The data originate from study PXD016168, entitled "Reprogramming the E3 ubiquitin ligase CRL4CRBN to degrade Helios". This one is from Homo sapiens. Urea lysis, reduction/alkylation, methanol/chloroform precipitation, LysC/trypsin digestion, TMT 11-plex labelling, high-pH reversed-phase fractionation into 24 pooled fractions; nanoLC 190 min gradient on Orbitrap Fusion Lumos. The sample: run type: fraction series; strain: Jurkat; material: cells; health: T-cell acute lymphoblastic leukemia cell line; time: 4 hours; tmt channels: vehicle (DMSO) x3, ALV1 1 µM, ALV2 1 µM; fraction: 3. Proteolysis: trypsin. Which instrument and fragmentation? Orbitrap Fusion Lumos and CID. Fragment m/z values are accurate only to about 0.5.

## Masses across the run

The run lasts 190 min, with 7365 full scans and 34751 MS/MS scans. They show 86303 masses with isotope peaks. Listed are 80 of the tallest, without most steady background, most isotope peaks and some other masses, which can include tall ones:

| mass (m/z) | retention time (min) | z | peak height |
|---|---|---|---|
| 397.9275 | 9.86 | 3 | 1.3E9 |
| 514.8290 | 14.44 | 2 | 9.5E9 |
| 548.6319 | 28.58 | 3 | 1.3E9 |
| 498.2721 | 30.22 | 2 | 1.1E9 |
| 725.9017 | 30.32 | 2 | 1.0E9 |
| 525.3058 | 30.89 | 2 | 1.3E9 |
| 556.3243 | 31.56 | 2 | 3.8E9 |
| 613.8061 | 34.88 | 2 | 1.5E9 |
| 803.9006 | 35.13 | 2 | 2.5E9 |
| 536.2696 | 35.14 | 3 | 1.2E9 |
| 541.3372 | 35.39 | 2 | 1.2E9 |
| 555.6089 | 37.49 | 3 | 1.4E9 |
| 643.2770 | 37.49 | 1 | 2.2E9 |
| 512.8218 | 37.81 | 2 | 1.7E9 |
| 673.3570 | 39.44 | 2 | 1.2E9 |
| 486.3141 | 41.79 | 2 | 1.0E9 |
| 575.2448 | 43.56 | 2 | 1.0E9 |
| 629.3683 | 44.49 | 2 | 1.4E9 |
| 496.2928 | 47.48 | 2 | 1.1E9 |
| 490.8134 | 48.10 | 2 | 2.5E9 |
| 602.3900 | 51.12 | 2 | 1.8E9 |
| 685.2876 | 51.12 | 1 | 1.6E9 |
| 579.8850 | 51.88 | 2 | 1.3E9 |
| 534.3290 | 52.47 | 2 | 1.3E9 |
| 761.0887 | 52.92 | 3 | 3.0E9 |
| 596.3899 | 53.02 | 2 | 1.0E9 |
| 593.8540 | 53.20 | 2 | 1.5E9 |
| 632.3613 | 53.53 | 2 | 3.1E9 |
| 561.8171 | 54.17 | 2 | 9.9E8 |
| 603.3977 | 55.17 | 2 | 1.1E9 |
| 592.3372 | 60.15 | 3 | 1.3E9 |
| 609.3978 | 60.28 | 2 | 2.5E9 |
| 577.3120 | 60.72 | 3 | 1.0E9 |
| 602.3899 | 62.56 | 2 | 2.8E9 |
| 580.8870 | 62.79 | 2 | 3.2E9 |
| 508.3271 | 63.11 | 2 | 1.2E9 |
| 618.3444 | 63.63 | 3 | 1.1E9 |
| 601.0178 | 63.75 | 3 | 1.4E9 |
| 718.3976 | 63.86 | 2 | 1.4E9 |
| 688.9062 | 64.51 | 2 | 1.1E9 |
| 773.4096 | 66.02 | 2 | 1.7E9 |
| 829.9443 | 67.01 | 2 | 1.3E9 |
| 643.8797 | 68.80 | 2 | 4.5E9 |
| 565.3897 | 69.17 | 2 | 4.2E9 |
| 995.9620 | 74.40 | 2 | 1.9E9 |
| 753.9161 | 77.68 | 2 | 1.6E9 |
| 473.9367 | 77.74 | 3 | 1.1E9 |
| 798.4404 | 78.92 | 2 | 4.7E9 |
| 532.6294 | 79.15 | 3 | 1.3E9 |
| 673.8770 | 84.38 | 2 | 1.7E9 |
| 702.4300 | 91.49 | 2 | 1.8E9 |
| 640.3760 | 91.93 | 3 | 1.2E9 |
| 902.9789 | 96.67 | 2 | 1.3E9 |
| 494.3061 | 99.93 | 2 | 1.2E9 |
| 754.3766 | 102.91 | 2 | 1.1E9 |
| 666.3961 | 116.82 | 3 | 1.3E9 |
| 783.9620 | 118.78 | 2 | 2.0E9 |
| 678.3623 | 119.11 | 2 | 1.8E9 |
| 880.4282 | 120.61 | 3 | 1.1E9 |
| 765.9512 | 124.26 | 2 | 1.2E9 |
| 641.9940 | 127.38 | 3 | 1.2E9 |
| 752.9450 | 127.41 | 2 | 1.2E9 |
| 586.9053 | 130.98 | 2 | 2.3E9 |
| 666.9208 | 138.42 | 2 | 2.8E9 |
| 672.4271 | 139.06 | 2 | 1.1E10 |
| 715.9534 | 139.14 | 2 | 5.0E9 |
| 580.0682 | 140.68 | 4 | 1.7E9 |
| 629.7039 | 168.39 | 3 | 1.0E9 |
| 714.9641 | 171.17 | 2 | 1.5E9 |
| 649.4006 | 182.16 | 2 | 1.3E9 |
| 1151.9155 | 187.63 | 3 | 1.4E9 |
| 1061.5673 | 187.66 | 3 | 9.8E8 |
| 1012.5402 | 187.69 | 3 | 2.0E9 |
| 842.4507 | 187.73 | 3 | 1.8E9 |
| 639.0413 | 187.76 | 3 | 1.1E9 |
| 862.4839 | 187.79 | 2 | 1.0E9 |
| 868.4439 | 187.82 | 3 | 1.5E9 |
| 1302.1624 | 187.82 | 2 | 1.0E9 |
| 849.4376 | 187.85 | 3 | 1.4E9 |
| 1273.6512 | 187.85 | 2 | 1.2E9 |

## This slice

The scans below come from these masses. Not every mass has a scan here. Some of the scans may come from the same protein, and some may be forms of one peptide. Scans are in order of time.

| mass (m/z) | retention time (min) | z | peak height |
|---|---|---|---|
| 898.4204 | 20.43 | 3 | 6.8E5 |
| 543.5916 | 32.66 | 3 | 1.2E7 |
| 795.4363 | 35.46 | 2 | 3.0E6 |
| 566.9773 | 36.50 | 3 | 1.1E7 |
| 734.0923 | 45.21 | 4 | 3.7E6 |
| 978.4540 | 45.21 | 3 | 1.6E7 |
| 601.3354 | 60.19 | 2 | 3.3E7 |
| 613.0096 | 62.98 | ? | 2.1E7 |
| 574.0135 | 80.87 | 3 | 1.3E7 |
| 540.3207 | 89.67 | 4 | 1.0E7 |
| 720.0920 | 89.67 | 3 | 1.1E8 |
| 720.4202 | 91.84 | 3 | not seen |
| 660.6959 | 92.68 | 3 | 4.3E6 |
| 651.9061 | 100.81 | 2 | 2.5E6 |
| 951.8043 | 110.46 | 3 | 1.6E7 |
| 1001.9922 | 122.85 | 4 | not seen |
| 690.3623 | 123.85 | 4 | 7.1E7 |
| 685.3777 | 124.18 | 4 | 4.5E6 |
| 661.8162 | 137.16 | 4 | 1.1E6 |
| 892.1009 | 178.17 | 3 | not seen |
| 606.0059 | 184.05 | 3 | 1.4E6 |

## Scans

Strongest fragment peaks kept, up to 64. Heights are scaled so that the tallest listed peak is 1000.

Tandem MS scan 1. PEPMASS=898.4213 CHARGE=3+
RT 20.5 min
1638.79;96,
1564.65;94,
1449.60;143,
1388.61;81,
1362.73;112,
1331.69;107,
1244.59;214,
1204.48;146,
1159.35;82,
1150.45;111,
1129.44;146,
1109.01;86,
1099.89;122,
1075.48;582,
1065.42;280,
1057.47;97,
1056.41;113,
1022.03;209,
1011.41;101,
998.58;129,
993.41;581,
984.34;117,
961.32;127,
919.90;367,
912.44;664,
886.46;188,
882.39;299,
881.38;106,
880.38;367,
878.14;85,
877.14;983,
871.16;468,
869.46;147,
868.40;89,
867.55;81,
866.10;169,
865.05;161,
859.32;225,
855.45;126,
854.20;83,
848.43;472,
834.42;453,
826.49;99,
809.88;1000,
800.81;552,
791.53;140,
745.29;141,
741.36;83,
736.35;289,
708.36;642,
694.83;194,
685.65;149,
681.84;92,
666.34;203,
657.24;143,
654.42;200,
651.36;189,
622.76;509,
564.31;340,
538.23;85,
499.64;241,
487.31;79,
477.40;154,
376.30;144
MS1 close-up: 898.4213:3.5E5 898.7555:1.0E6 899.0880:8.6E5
Assignment: [+229.1629]-VSTHSQEMDSGTEYGM[+15.9949]GSSTK[+229.1629]
Probability correct: 99%
Marked peaks: {"y1": 376.30, "y2": 477.40, "y3": 564.31, "y4": 651.36, "y5": 708.36, "y6": 855.45, "y7": 912.44, "y8": 1075.48, "y8++": 538.23, "y9": 1204.48, "y11": 1362.73, "y11++": 681.84, "y12": 1449.60, "y13": 1564.65, "y14++": 848.43, "b4": 654.42, "b5": 741.36, "b6": 869.46, "b7": 998.58, "b7++": 499.64, "b8": 1129.44, "b9": 1244.59, "b9++": 622.76, "b10": 1331.69, "b10++": 666.34, "b11": 1388.61, "b11++": 694.83, "b12++": 745.29, "b13++": 809.88, "b15++": 919.90, "b16++": 993.41, "b17++": 1022.03, "b18++": 1065.42, "b19++": 1109.01, "b20++": 1159.35, "y17-H2O++": 1011.41, "b10-H2O++": 657.24, "b12-H2O++": 736.35, "b13-H2O++": 800.81, "b14-H2O++": 882.39, "b18-H2O++": 1056.41, "b19-H2O++": 1099.89, "b20-H2O++": 1150.45}

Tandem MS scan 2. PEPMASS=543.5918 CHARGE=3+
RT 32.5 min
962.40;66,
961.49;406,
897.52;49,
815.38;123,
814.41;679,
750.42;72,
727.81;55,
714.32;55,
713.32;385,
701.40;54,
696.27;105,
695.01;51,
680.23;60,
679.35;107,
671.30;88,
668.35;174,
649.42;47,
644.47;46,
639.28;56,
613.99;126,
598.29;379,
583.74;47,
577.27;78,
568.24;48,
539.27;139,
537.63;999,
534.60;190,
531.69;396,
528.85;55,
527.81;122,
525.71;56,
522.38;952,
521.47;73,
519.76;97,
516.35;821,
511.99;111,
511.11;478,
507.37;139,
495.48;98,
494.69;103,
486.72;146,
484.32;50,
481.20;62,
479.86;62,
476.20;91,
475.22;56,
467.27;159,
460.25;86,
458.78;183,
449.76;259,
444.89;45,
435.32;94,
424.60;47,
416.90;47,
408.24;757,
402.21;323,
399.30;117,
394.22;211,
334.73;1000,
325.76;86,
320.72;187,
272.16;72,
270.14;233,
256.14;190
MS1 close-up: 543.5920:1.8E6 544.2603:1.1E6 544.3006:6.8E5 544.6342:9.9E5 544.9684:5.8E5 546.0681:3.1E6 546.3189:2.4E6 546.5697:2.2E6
Assignment: [+229.1629]-GDHEFTDYM[+15.9949]IR
Probability correct: 99%
Marked peaks: {"y3": 435.32, "y4": 598.29, "y5": 713.32, "y6": 814.41, "y7": 961.49, "y7++": 481.20, "b2": 402.21, "b3": 539.27, "b4": 668.35, "b4++": 334.73, "b6++": 458.78, "b7++": 516.35, "b9++": 671.30, "b10++": 727.81, "y5-NH3": 696.27, "b6-H2O++": 449.76, "b7-H2O++": 507.37, "y2-H2O or b3++": 270.14, "precursor-H2O+++": 537.63, "y5 iso1": 714.32, "y7 iso1": 962.40}

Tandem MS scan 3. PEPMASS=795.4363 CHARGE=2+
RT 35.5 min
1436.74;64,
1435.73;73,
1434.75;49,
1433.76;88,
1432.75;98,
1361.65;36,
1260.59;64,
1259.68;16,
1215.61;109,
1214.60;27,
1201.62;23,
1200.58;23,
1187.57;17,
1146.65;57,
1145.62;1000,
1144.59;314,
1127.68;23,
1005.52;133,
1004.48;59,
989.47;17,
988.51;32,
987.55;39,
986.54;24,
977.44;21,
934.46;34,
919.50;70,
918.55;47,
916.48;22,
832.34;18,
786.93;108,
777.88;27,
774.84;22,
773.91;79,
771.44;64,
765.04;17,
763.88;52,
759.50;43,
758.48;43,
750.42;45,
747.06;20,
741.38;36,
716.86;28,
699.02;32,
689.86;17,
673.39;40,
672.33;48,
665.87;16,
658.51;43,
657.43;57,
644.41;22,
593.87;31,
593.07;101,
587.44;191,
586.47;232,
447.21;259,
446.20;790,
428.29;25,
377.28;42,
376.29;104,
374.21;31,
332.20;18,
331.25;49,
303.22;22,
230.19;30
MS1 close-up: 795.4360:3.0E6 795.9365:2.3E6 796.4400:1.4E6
Assignment: [+229.1629]-TDPEC[+57.0215]TAPIK[+229.1629]
Probability correct: 99%
Marked peaks: {"y1": 376.29, "y3": 586.47, "y4": 657.43, "y5": 758.48, "y6": 918.55, "y8": 1144.59, "y9": 1259.68, "b1": 331.25, "b2": 446.20, "b4": 672.33, "b5": 832.34, "b7": 1004.48, "b9": 1214.60, "y8-NH3": 1127.68, "b2-H2O": 428.29, "b7-H2O": 986.54, "a1": 303.22, "a4": 644.41, "b2 iso1": 447.21}

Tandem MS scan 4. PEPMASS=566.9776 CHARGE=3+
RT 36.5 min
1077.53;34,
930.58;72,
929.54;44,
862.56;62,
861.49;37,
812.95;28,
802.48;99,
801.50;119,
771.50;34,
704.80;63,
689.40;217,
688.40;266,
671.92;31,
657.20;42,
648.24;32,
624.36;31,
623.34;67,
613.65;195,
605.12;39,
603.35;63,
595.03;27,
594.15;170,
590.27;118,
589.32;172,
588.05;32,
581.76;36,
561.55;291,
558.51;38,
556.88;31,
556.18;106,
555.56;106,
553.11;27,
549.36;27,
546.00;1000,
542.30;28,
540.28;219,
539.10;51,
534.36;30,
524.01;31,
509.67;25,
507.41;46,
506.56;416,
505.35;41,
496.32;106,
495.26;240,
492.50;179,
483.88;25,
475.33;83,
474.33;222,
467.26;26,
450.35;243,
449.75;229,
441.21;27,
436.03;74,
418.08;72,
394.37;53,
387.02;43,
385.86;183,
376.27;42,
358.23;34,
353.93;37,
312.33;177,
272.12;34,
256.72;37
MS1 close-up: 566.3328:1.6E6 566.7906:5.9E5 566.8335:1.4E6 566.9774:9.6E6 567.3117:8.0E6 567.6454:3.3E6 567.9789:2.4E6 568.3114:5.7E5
Assignment: [+229.1629]-QHQM[+15.9949]QLVDSIVR
Probability correct: 99%
Marked peaks: {"y4": 474.33, "y5": 589.32, "y6": 688.40, "y7": 801.50, "y8": 929.54, "b1": 358.23, "b2": 495.26, "b3": 623.34, "b3++": 312.33, "b4++": 385.86, "b5++": 449.75, "b6++": 506.56, "b7++": 556.18, "b8++": 613.65, "a2": 467.26, "y4 iso1": 475.33, "b2 iso1": 496.32, "b3 iso1": 624.36}

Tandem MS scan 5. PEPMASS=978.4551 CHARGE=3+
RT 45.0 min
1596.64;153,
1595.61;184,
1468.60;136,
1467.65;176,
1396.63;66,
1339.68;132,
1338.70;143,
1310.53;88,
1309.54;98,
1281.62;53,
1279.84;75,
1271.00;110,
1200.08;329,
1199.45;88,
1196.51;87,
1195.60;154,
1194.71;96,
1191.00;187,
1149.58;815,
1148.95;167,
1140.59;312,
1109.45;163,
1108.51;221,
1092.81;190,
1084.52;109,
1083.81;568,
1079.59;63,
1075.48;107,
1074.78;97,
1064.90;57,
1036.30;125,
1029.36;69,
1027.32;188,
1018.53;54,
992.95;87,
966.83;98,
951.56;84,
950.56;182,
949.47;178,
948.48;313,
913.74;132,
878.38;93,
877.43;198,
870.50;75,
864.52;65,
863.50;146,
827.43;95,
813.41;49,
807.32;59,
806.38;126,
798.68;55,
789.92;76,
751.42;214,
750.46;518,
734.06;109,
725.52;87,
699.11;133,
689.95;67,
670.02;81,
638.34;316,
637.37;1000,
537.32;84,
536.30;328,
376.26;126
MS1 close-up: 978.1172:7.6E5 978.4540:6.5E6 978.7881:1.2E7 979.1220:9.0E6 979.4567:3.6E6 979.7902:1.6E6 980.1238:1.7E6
Assignment: [+229.1629]-GGSC[+57.0215]SQAAC[+57.0215]SNSAQGSDESLITC[+57.0215]K[+229.1629]
Probability correct: 99%
Marked peaks: {"y1": 376.26, "y2": 536.30, "y3": 637.37, "y4": 750.46, "y5": 863.50, "y6": 950.56, "y7": 1079.59, "y8": 1194.71, "y9": 1281.62, "y10": 1338.70, "y10++": 670.02, "y13++": 813.41, "y15++": 913.74, "y17++": 1029.36, "y18++": 1064.90, "b6": 806.38, "b7": 877.43, "b8": 948.48, "b9": 1108.51, "b10": 1195.60, "b11": 1309.54, "b12": 1396.63, "b12++": 699.11, "b13": 1467.65, "b14": 1595.61, "b14++": 798.68, "b19++": 1036.30, "b20++": 1092.81, "b21++": 1148.95, "b22++": 1199.45, "b23++": 1279.84, "b12-H2O++": 689.95, "b13-H2O++": 725.52, "b20-H2O++": 1083.81, "y2 iso1": 537.32, "y3 iso1": 638.34, "y4 iso1": 751.42, "b6 iso1": 807.32, "y5 iso1": 864.52, "b7 iso1": 878.38, "b8 iso1": 949.47, "y6 iso1": 951.56, "b9 iso1": 1109.45, "b10 iso1": 1196.51, "b11 iso1": 1310.53, "y10 iso1": 1339.68, "b13 iso1": 1468.60, "b14 iso1": 1596.64}

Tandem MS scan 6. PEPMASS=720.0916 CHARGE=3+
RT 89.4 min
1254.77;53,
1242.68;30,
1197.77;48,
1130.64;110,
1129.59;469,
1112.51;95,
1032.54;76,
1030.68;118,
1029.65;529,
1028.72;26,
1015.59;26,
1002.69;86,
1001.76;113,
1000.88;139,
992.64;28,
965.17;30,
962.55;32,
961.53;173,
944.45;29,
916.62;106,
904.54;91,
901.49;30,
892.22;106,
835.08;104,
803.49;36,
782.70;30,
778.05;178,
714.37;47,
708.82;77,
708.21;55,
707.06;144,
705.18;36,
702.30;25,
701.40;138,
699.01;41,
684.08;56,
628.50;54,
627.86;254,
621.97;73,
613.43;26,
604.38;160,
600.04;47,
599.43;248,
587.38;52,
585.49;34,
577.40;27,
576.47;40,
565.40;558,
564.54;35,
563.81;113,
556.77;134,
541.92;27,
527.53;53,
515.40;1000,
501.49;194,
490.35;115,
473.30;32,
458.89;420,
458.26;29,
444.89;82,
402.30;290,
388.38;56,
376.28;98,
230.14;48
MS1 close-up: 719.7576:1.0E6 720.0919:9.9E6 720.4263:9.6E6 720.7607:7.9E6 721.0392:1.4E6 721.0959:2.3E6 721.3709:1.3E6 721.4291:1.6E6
Assignment: [+229.1629]-K[+229.1629]SELLPAGWNNNK[+229.1629]
Probability correct: 99%
Marked peaks: {"y1": 376.28, "y2": 490.35, "y3": 604.38, "y5": 904.54, "y6": 961.53, "y7": 1032.54, "y8": 1129.59, "y8++": 565.40, "y9": 1242.68, "y9++": 621.97, "b3": 803.49, "b3++": 402.30, "b4": 916.62, "b4++": 458.89, "b5": 1029.65, "b5++": 515.40, "b6++": 563.81, "b7": 1197.77, "b7++": 599.43, "b8": 1254.77, "b8++": 627.86, "b11++": 835.08, "b12++": 892.22, "y2-NH3": 473.30, "y4-NH3": 701.40, "y6-NH3": 944.45, "y4-NH3 iso1": 702.30, "y6 iso1": 962.55, "b5 iso1": 1030.68, "y8 iso1": 1130.64}

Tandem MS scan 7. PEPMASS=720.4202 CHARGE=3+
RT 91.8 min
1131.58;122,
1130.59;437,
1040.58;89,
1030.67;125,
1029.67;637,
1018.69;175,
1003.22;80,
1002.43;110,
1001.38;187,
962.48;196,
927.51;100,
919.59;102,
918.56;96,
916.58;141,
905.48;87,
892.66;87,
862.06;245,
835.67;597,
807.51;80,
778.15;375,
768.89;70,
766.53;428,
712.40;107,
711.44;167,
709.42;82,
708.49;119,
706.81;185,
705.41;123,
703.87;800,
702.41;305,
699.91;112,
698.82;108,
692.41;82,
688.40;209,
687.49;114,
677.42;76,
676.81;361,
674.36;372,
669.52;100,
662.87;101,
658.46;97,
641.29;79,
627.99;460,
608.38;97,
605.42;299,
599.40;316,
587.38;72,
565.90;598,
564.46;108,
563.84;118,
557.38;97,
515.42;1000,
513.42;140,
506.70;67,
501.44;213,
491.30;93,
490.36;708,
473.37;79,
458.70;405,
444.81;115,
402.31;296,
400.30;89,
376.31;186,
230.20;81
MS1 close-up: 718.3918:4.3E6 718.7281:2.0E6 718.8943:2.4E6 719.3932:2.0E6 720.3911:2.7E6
Compared with scan 6, this peptide measures about 0.99 Da heavier. The peaks in common include scan 6's b5, b5++, b6++, b7++, b8++, b12++, y1 and y2.
Assignment: [+229.1629]-K[+229.1629]SELLPAGWNN[+0.9840]NK[+229.1629]
Probability correct: 98%
Marked peaks: {"y1": 376.31, "y2": 490.36, "y3": 605.42, "y5": 905.48, "y6": 962.48, "y8": 1130.59, "y8++": 565.90, "b2": 674.36, "b3++": 402.31, "b4": 916.58, "b4++": 458.70, "b5": 1029.67, "b5++": 515.42, "b6++": 563.84, "b7++": 599.40, "b8++": 627.99, "b10++": 778.15, "b11++": 835.67, "b12++": 892.66, "y4-NH3": 702.41, "b10-H2O++": 768.89, "y2 iso1": 491.30, "b5 iso1": 1030.67, "y8 iso1": 1131.58}

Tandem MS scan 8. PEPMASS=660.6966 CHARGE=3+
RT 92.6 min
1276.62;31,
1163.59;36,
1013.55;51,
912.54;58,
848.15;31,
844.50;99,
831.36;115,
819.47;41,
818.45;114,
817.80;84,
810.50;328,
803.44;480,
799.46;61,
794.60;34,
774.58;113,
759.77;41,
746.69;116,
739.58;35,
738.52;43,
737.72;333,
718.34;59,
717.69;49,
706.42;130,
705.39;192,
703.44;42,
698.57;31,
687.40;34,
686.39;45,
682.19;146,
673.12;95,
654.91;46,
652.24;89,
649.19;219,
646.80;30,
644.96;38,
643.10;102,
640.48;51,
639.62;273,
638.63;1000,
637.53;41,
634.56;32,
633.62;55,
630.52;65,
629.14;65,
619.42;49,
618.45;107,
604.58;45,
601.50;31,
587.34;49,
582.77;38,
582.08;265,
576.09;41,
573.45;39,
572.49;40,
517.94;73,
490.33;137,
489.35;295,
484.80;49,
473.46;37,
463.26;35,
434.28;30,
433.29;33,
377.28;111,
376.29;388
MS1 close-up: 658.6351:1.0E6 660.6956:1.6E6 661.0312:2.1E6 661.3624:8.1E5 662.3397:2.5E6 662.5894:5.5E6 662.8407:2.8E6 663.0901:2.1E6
Assignment: [+229.1629]-AIESM[+15.9949]EQQLSELK[+229.1629]
Probability correct: 99%
Marked peaks: {"y1": 376.29, "y2": 489.35, "y3": 618.45, "y4": 705.39, "y5": 818.45, "b7++": 517.94, "b8++": 582.08, "b9++": 638.63, "b10++": 682.19, "b11++": 746.69, "y12-H2O++": 831.36, "b10-H2O++": 673.12, "b11-H2O++": 737.72, "y1 iso1": 377.28, "y3 iso1": 619.42, "y5 iso1": 819.47}

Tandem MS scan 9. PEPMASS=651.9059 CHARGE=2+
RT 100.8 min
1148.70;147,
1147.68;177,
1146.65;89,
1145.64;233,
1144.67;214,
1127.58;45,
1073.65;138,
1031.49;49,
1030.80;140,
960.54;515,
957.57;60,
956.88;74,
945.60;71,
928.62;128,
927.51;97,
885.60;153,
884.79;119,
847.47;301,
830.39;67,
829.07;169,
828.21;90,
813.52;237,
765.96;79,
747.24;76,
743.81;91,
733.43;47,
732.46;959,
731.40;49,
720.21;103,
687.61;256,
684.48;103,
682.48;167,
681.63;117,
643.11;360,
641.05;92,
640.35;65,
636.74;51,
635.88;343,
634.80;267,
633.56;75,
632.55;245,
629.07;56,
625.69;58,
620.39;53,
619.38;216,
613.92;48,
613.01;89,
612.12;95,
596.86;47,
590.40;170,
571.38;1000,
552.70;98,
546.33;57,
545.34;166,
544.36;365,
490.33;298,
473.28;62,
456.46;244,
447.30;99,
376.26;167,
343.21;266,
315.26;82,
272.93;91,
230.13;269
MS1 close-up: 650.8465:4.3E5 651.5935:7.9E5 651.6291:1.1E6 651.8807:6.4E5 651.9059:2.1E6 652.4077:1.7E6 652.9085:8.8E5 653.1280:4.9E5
Assignment: [+229.1629]-LLDIENK[+229.1629]
Probability correct: 50%
Other contenders: [+229.1629]-ILDLENK[+229.1629] [50%]
The I/L forms fit the peaks equally well.
Marked peaks, assuming the first: {"y1": 376.26, "y2": 490.33, "y3": 619.38, "y4": 732.46, "y5": 847.47, "y6": 960.54, "b1": 343.21, "b2": 456.46, "b3": 571.38, "b4": 684.48, "b5": 813.52, "b6": 927.51, "y2-NH3": 473.28, "y5-NH3": 830.39, "a1": 315.26, "precursor-H2O++": 643.11, "y3 iso1": 620.39, "y4 iso1": 733.43}

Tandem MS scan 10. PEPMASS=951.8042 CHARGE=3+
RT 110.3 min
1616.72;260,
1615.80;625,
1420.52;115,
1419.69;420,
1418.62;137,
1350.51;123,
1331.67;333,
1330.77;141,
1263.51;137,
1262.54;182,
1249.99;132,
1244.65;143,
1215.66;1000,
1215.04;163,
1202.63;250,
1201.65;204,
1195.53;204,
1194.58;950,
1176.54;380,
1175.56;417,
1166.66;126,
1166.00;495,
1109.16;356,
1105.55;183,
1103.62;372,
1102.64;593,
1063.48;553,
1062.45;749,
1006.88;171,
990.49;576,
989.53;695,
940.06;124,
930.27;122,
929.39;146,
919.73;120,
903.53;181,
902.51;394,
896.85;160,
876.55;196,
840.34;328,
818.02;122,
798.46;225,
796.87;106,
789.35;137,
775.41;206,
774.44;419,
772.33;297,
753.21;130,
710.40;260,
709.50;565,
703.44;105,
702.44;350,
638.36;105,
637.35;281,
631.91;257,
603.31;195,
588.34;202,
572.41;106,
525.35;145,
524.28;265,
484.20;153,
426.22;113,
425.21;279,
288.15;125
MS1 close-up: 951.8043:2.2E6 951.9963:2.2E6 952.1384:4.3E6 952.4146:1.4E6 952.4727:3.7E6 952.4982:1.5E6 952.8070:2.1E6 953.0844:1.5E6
Assignment: [+229.1629]-DEEVSSADISSSSEVISQHLVSYR
Probability correct: 99%
Marked peaks: {"y3": 425.21, "y4": 524.28, "y5": 637.35, "y6": 774.44, "y7": 902.51, "y8": 989.53, "y9": 1102.64, "y10": 1201.65, "y11": 1330.77, "y12++": 709.50, "y14++": 796.87, "y15++": 840.34, "y16++": 896.85, "b3": 603.31, "b4": 702.44, "b5": 789.35, "b8": 1062.45, "b9": 1175.56, "b9++": 588.34, "b10": 1262.54, "b10++": 631.91, "b19++": 1109.16, "b20++": 1166.00, "b21++": 1215.04, "b7-H2O": 929.39, "b10-H2O": 1244.65, "b12-H2O": 1418.62, "b14-H2O++": 818.02, "y13++ or b13-H2O++": 753.21, "b15++ or b6": 876.55, "y5 iso1": 638.36, "b4 iso1": 703.44, "y6 iso1": 775.41, "y7 iso1": 903.53, "b8 iso1": 1063.48, "y9 iso1": 1103.62, "b9 iso1": 1176.54, "b10 iso1": 1263.51}

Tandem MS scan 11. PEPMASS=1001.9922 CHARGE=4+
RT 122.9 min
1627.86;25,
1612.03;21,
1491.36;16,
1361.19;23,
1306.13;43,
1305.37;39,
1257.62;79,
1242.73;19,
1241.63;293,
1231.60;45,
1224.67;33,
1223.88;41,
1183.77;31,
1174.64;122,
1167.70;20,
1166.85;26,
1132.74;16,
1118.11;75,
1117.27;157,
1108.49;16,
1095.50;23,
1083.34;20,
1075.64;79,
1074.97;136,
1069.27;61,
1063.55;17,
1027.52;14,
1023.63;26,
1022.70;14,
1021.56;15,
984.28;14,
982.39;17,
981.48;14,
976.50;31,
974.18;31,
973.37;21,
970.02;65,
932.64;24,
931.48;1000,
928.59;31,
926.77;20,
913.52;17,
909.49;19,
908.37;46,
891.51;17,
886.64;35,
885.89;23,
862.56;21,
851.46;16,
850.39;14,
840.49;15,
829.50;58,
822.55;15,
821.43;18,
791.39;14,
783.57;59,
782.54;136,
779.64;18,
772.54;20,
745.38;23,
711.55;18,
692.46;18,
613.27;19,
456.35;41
Assignment: [+229.1629]-LIPTGAPGSNEQYNVGMVGTHGLETSHADSFSGSISR as its M+2 isotope
Probability correct: 70%
Other contenders: [+229.1629]-LIPTGAPGSNEQYN[+0.9840]VGMVGTHGLETSHADSFSGSISR as its M+1 isotope [10%]; [+229.1629]-LIPTGAPGSN[+0.9840]EQYNVGMVGTHGLETSHADSFSGSISR as its M+1 isotope [5%]
Deamidation and a 13C precursor both add about 1 Da.
Marked peaks, assuming the first: {"y19++": 973.37, "y23++": 1166.85, "y24++": 1223.88, "y25++": 1305.37, "y31+++": 1074.97, "b2": 456.35, "b6": 782.54, "b9": 1023.63, "y22++ or y33+++": 1117.27, "b6 iso1": 783.57}

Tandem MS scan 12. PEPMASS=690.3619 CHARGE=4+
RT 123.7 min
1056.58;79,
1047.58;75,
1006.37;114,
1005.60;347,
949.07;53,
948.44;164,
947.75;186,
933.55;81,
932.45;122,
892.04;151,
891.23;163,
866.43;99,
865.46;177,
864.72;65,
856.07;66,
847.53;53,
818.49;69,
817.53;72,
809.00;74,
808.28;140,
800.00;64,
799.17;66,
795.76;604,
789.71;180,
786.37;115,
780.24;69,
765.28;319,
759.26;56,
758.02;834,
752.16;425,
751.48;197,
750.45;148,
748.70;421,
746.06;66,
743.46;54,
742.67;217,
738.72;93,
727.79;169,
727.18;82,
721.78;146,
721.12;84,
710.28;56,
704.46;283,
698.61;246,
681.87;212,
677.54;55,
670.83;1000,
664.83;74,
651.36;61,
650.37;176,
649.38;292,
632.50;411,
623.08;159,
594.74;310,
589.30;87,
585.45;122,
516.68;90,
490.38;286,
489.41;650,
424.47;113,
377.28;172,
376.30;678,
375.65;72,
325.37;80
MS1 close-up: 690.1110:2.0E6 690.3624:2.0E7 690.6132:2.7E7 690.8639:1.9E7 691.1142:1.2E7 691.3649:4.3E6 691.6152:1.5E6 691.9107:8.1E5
Assignment: [+229.1629]-SASNIDDVLGHHTGFLDTC[+57.0215]LK[+229.1629]
Probability correct: 99%
Marked peaks: {"y1": 376.30, "y2": 489.41, "y3": 649.38, "y3++": 325.37, "y4": 750.45, "y5": 865.46, "y13++": 864.72, "b4": 589.30, "b7": 932.45, "b12++": 738.72, "b15++": 891.23, "b15+++": 594.74, "b16++": 947.75, "y5-H2O": 847.53, "y12++ or b14-H2O++": 808.28, "y1 iso1": 377.28, "y2 iso1": 490.38, "y5 iso1": 866.43, "b7 iso1": 933.55}

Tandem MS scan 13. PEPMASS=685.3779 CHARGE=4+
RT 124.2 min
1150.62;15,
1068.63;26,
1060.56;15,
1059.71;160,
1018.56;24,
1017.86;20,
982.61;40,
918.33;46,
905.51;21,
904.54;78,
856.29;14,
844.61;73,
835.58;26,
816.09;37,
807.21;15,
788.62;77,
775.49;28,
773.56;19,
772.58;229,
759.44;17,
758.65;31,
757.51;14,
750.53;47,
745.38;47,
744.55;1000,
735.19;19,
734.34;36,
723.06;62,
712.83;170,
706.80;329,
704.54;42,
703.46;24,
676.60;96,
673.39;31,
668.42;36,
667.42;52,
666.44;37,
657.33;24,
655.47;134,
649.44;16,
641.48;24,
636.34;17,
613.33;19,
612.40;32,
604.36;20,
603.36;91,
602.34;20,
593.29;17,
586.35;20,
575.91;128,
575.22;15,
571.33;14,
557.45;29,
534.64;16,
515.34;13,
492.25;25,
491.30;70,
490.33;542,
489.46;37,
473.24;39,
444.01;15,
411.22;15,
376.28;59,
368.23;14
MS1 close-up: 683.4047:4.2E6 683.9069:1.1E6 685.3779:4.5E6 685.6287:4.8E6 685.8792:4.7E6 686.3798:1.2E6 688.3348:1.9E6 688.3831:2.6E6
Assignment: [+229.1629]-HLAEHADTVQLVSGFEATINK[+229.1629]
Probability correct: 99%
Marked peaks: {"y1": 376.28, "y2": 490.33, "y3": 603.36, "y5": 775.49, "y6": 904.54, "b9++": 602.34, "b10++": 666.44, "b11++": 723.06, "b12++": 772.58, "b13++": 816.09, "b14++": 844.61, "b16++": 982.61, "b16+++": 655.47, "b18++": 1068.63, "b18+++": 712.83, "y3-NH3": 586.35, "b18-H2O++": 1059.71, "b18-H2O+++": 706.80, "b19-H2O+++": 744.55, "y2 iso1": 491.30, "y3 iso1": 604.36, "y6 iso1": 905.51}

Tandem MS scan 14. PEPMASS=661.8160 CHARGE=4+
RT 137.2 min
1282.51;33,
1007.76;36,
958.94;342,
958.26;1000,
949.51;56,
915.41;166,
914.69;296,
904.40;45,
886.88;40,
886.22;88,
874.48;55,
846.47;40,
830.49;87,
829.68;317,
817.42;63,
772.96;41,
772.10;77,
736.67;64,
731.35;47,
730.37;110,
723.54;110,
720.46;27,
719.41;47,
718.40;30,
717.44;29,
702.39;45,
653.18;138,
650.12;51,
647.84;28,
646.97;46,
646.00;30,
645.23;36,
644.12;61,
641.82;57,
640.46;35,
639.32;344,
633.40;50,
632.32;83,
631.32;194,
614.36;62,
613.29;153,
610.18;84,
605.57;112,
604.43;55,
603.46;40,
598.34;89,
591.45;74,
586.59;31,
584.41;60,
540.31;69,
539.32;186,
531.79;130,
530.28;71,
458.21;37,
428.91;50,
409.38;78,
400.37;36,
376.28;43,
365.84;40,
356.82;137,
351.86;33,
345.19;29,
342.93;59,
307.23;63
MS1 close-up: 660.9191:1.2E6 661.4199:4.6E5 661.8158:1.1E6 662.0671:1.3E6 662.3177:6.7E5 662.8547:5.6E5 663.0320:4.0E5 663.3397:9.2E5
Assignment: [+229.1629]-N[+0.9840]GQTVSGLDANWLEHMSDHFR
Probability correct: 95%
Marked peaks: {"y12++": 772.10, "y13++": 829.68, "y14++": 886.22, "y15++": 914.69, "y15+++": 610.18, "y16++": 958.26, "y16+++": 639.32, "y17++": 1007.76, "b1": 345.19, "b3": 530.28, "b4": 631.32, "b5": 730.37, "b6": 817.42, "b7": 874.48, "b4-H2O": 613.29, "b4 iso1": 632.32, "b5 iso1": 731.35}

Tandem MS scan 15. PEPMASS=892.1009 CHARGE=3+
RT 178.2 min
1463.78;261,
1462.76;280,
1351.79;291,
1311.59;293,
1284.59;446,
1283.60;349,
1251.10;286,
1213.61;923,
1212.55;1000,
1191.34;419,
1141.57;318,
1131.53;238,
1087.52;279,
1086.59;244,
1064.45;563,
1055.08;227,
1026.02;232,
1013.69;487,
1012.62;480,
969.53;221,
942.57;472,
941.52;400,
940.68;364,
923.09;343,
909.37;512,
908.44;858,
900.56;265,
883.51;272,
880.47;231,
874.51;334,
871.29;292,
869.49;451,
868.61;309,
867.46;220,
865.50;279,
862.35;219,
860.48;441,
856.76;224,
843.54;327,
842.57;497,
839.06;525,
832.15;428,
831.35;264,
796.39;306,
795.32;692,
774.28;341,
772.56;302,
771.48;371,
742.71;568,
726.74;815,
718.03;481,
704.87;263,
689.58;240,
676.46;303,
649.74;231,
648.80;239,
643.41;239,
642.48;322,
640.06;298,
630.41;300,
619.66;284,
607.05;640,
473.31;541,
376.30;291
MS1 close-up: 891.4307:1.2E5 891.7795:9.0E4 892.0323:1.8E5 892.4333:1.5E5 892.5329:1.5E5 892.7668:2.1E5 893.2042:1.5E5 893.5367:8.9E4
Assignment: [+229.1629]-DSTFDLPADSIAPFHIC[+57.0215]YYGR
Probability correct: 90%
Marked peaks: {"y6": 831.35, "y9": 1212.55, "y10": 1283.60, "y10++": 642.48, "y16++": 940.68, "b5": 795.32, "b6": 908.44, "b10++": 640.06, "b12": 1462.76, "b18-H2O++": 1131.53, "a6": 880.47, "b5 iso1": 796.39, "b6 iso1": 909.37, "y9 iso1": 1213.61, "b12 iso1": 1463.78}

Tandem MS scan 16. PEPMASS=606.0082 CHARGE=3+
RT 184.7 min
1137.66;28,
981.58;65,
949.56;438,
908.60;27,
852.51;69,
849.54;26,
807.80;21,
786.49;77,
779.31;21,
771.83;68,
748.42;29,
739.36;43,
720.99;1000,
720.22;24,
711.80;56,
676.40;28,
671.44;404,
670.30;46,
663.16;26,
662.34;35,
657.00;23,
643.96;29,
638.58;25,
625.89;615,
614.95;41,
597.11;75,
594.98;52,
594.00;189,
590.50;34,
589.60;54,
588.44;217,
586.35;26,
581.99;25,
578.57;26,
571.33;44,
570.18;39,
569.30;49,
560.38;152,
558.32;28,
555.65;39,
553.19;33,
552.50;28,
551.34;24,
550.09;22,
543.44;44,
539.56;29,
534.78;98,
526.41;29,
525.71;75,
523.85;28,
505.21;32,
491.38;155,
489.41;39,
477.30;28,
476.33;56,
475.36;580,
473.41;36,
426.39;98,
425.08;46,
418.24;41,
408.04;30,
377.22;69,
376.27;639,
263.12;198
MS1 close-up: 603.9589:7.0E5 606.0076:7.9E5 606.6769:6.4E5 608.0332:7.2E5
Assignment: [+229.1629]-FQSFIESC[+57.0215]LVK[+229.1629]
Probability correct: 99%
Marked peaks: {"y1": 376.27, "y2": 475.36, "y3": 588.44, "y4": 748.42, "b4": 739.36, "b5": 852.51, "b6": 981.58, "b6++": 491.38, "b7++": 534.78, "b9++": 671.44, "y2 iso1": 476.33, "y3 iso1": 589.60}

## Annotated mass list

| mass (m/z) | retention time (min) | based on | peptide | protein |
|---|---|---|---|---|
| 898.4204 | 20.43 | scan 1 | [+229.1629]-VSTHSQEMDSGTEYGM[+15.9949]GSSTK[+229.1629] | TNIK |
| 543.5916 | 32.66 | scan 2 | [+229.1629]-GDHEFTDYM[+15.9949]IR | CMTR1 |
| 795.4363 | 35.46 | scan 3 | [+229.1629]-TDPEC[+57.0215]TAPIK[+229.1629] | CMTR1 |
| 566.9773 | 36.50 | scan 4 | [+229.1629]-QHQM[+15.9949]QLVDSIVR | TPR |
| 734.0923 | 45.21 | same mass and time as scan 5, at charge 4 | [+229.1629]-GGSC[+57.0215]SQAAC[+57.0215]SNSAQGSDESLITC[+57.0215]K[+229.1629] | HLA-C |
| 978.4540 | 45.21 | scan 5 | [+229.1629]-GGSC[+57.0215]SQAAC[+57.0215]SNSAQGSDESLITC[+57.0215]K[+229.1629] | HLA-C |
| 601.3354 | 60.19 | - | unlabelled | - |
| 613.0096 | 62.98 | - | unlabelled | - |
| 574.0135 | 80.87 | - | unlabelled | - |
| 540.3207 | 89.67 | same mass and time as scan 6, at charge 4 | [+229.1629]-K[+229.1629]SELLPAGWNNNK[+229.1629] | PSMF1 |
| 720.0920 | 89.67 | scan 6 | [+229.1629]-K[+229.1629]SELLPAGWNNNK[+229.1629] | PSMF1 |
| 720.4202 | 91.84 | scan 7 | [+229.1629]-K[+229.1629]SELLPAGWNN[+0.9840]NK[+229.1629] | PSMF1 |
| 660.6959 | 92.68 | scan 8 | [+229.1629]-AIESM[+15.9949]EQQLSELK[+229.1629] | TPR |
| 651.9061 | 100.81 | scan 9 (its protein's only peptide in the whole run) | [+229.1629]-LLDIENK[+229.1629] (I or L uncertain) | PPP2R3C (or a close relative) (rests on one peptide) |
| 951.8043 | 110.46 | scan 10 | [+229.1629]-DEEVSSADISSSSEVISQHLVSYR | TPR |
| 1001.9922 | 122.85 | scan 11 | [+229.1629]-LIPTGAPGSNEQYNVGMVGTHGLETSHADSFSGSISR as its M+2 isotope (uncertain) | TNIK |
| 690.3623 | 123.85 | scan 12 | [+229.1629]-SASNIDDVLGHHTGFLDTC[+57.0215]LK[+229.1629] | TUBGCP2 |
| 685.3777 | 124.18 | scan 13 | [+229.1629]-HLAEHADTVQLVSGFEATINK[+229.1629] | TUBGCP2 |
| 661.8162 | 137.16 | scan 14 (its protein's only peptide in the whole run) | [+229.1629]-N[+0.9840]GQTVSGLDANWLEHMSDHFR | RFTN1 (rests on one peptide) |
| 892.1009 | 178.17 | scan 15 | [+229.1629]-DSTFDLPADSIAPFHIC[+57.0215]YYGR | CMTR1 |
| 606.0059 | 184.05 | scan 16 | [+229.1629]-FQSFIESC[+57.0215]LVK[+229.1629] | TNIK |

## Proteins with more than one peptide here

- Scans 1, 11 and 16: 3 peptides of TRAF2 and NCK-interacting protein kinase (TNIK, Q9UKE5). These scans cover residues 262-272, 863-899 and 950-970 of its 1360 residues.
- Scans 2, 3 and 15: 3 peptides of Cap-specific mRNA (nucleoside-2'-O-)-methyltransferase 1 (CMTR1, Q8N1G2). These scans cover residues 5-14, 488-498 and 778-798 of its 835 residues.
- Scans 4, 8 and 10: 3 peptides of Nucleoprotein TPR (TPR, P12270). These scans cover residues 518-541, 598-609 and 1025-1037 of its 2363 residues.
- Scans 12 and 13: 2 peptides of Gamma-tubulin complex component 2 (TUBGCP2, Q9BSJ2). These scans cover residues 715-735 and 804-824 of its 902 residues.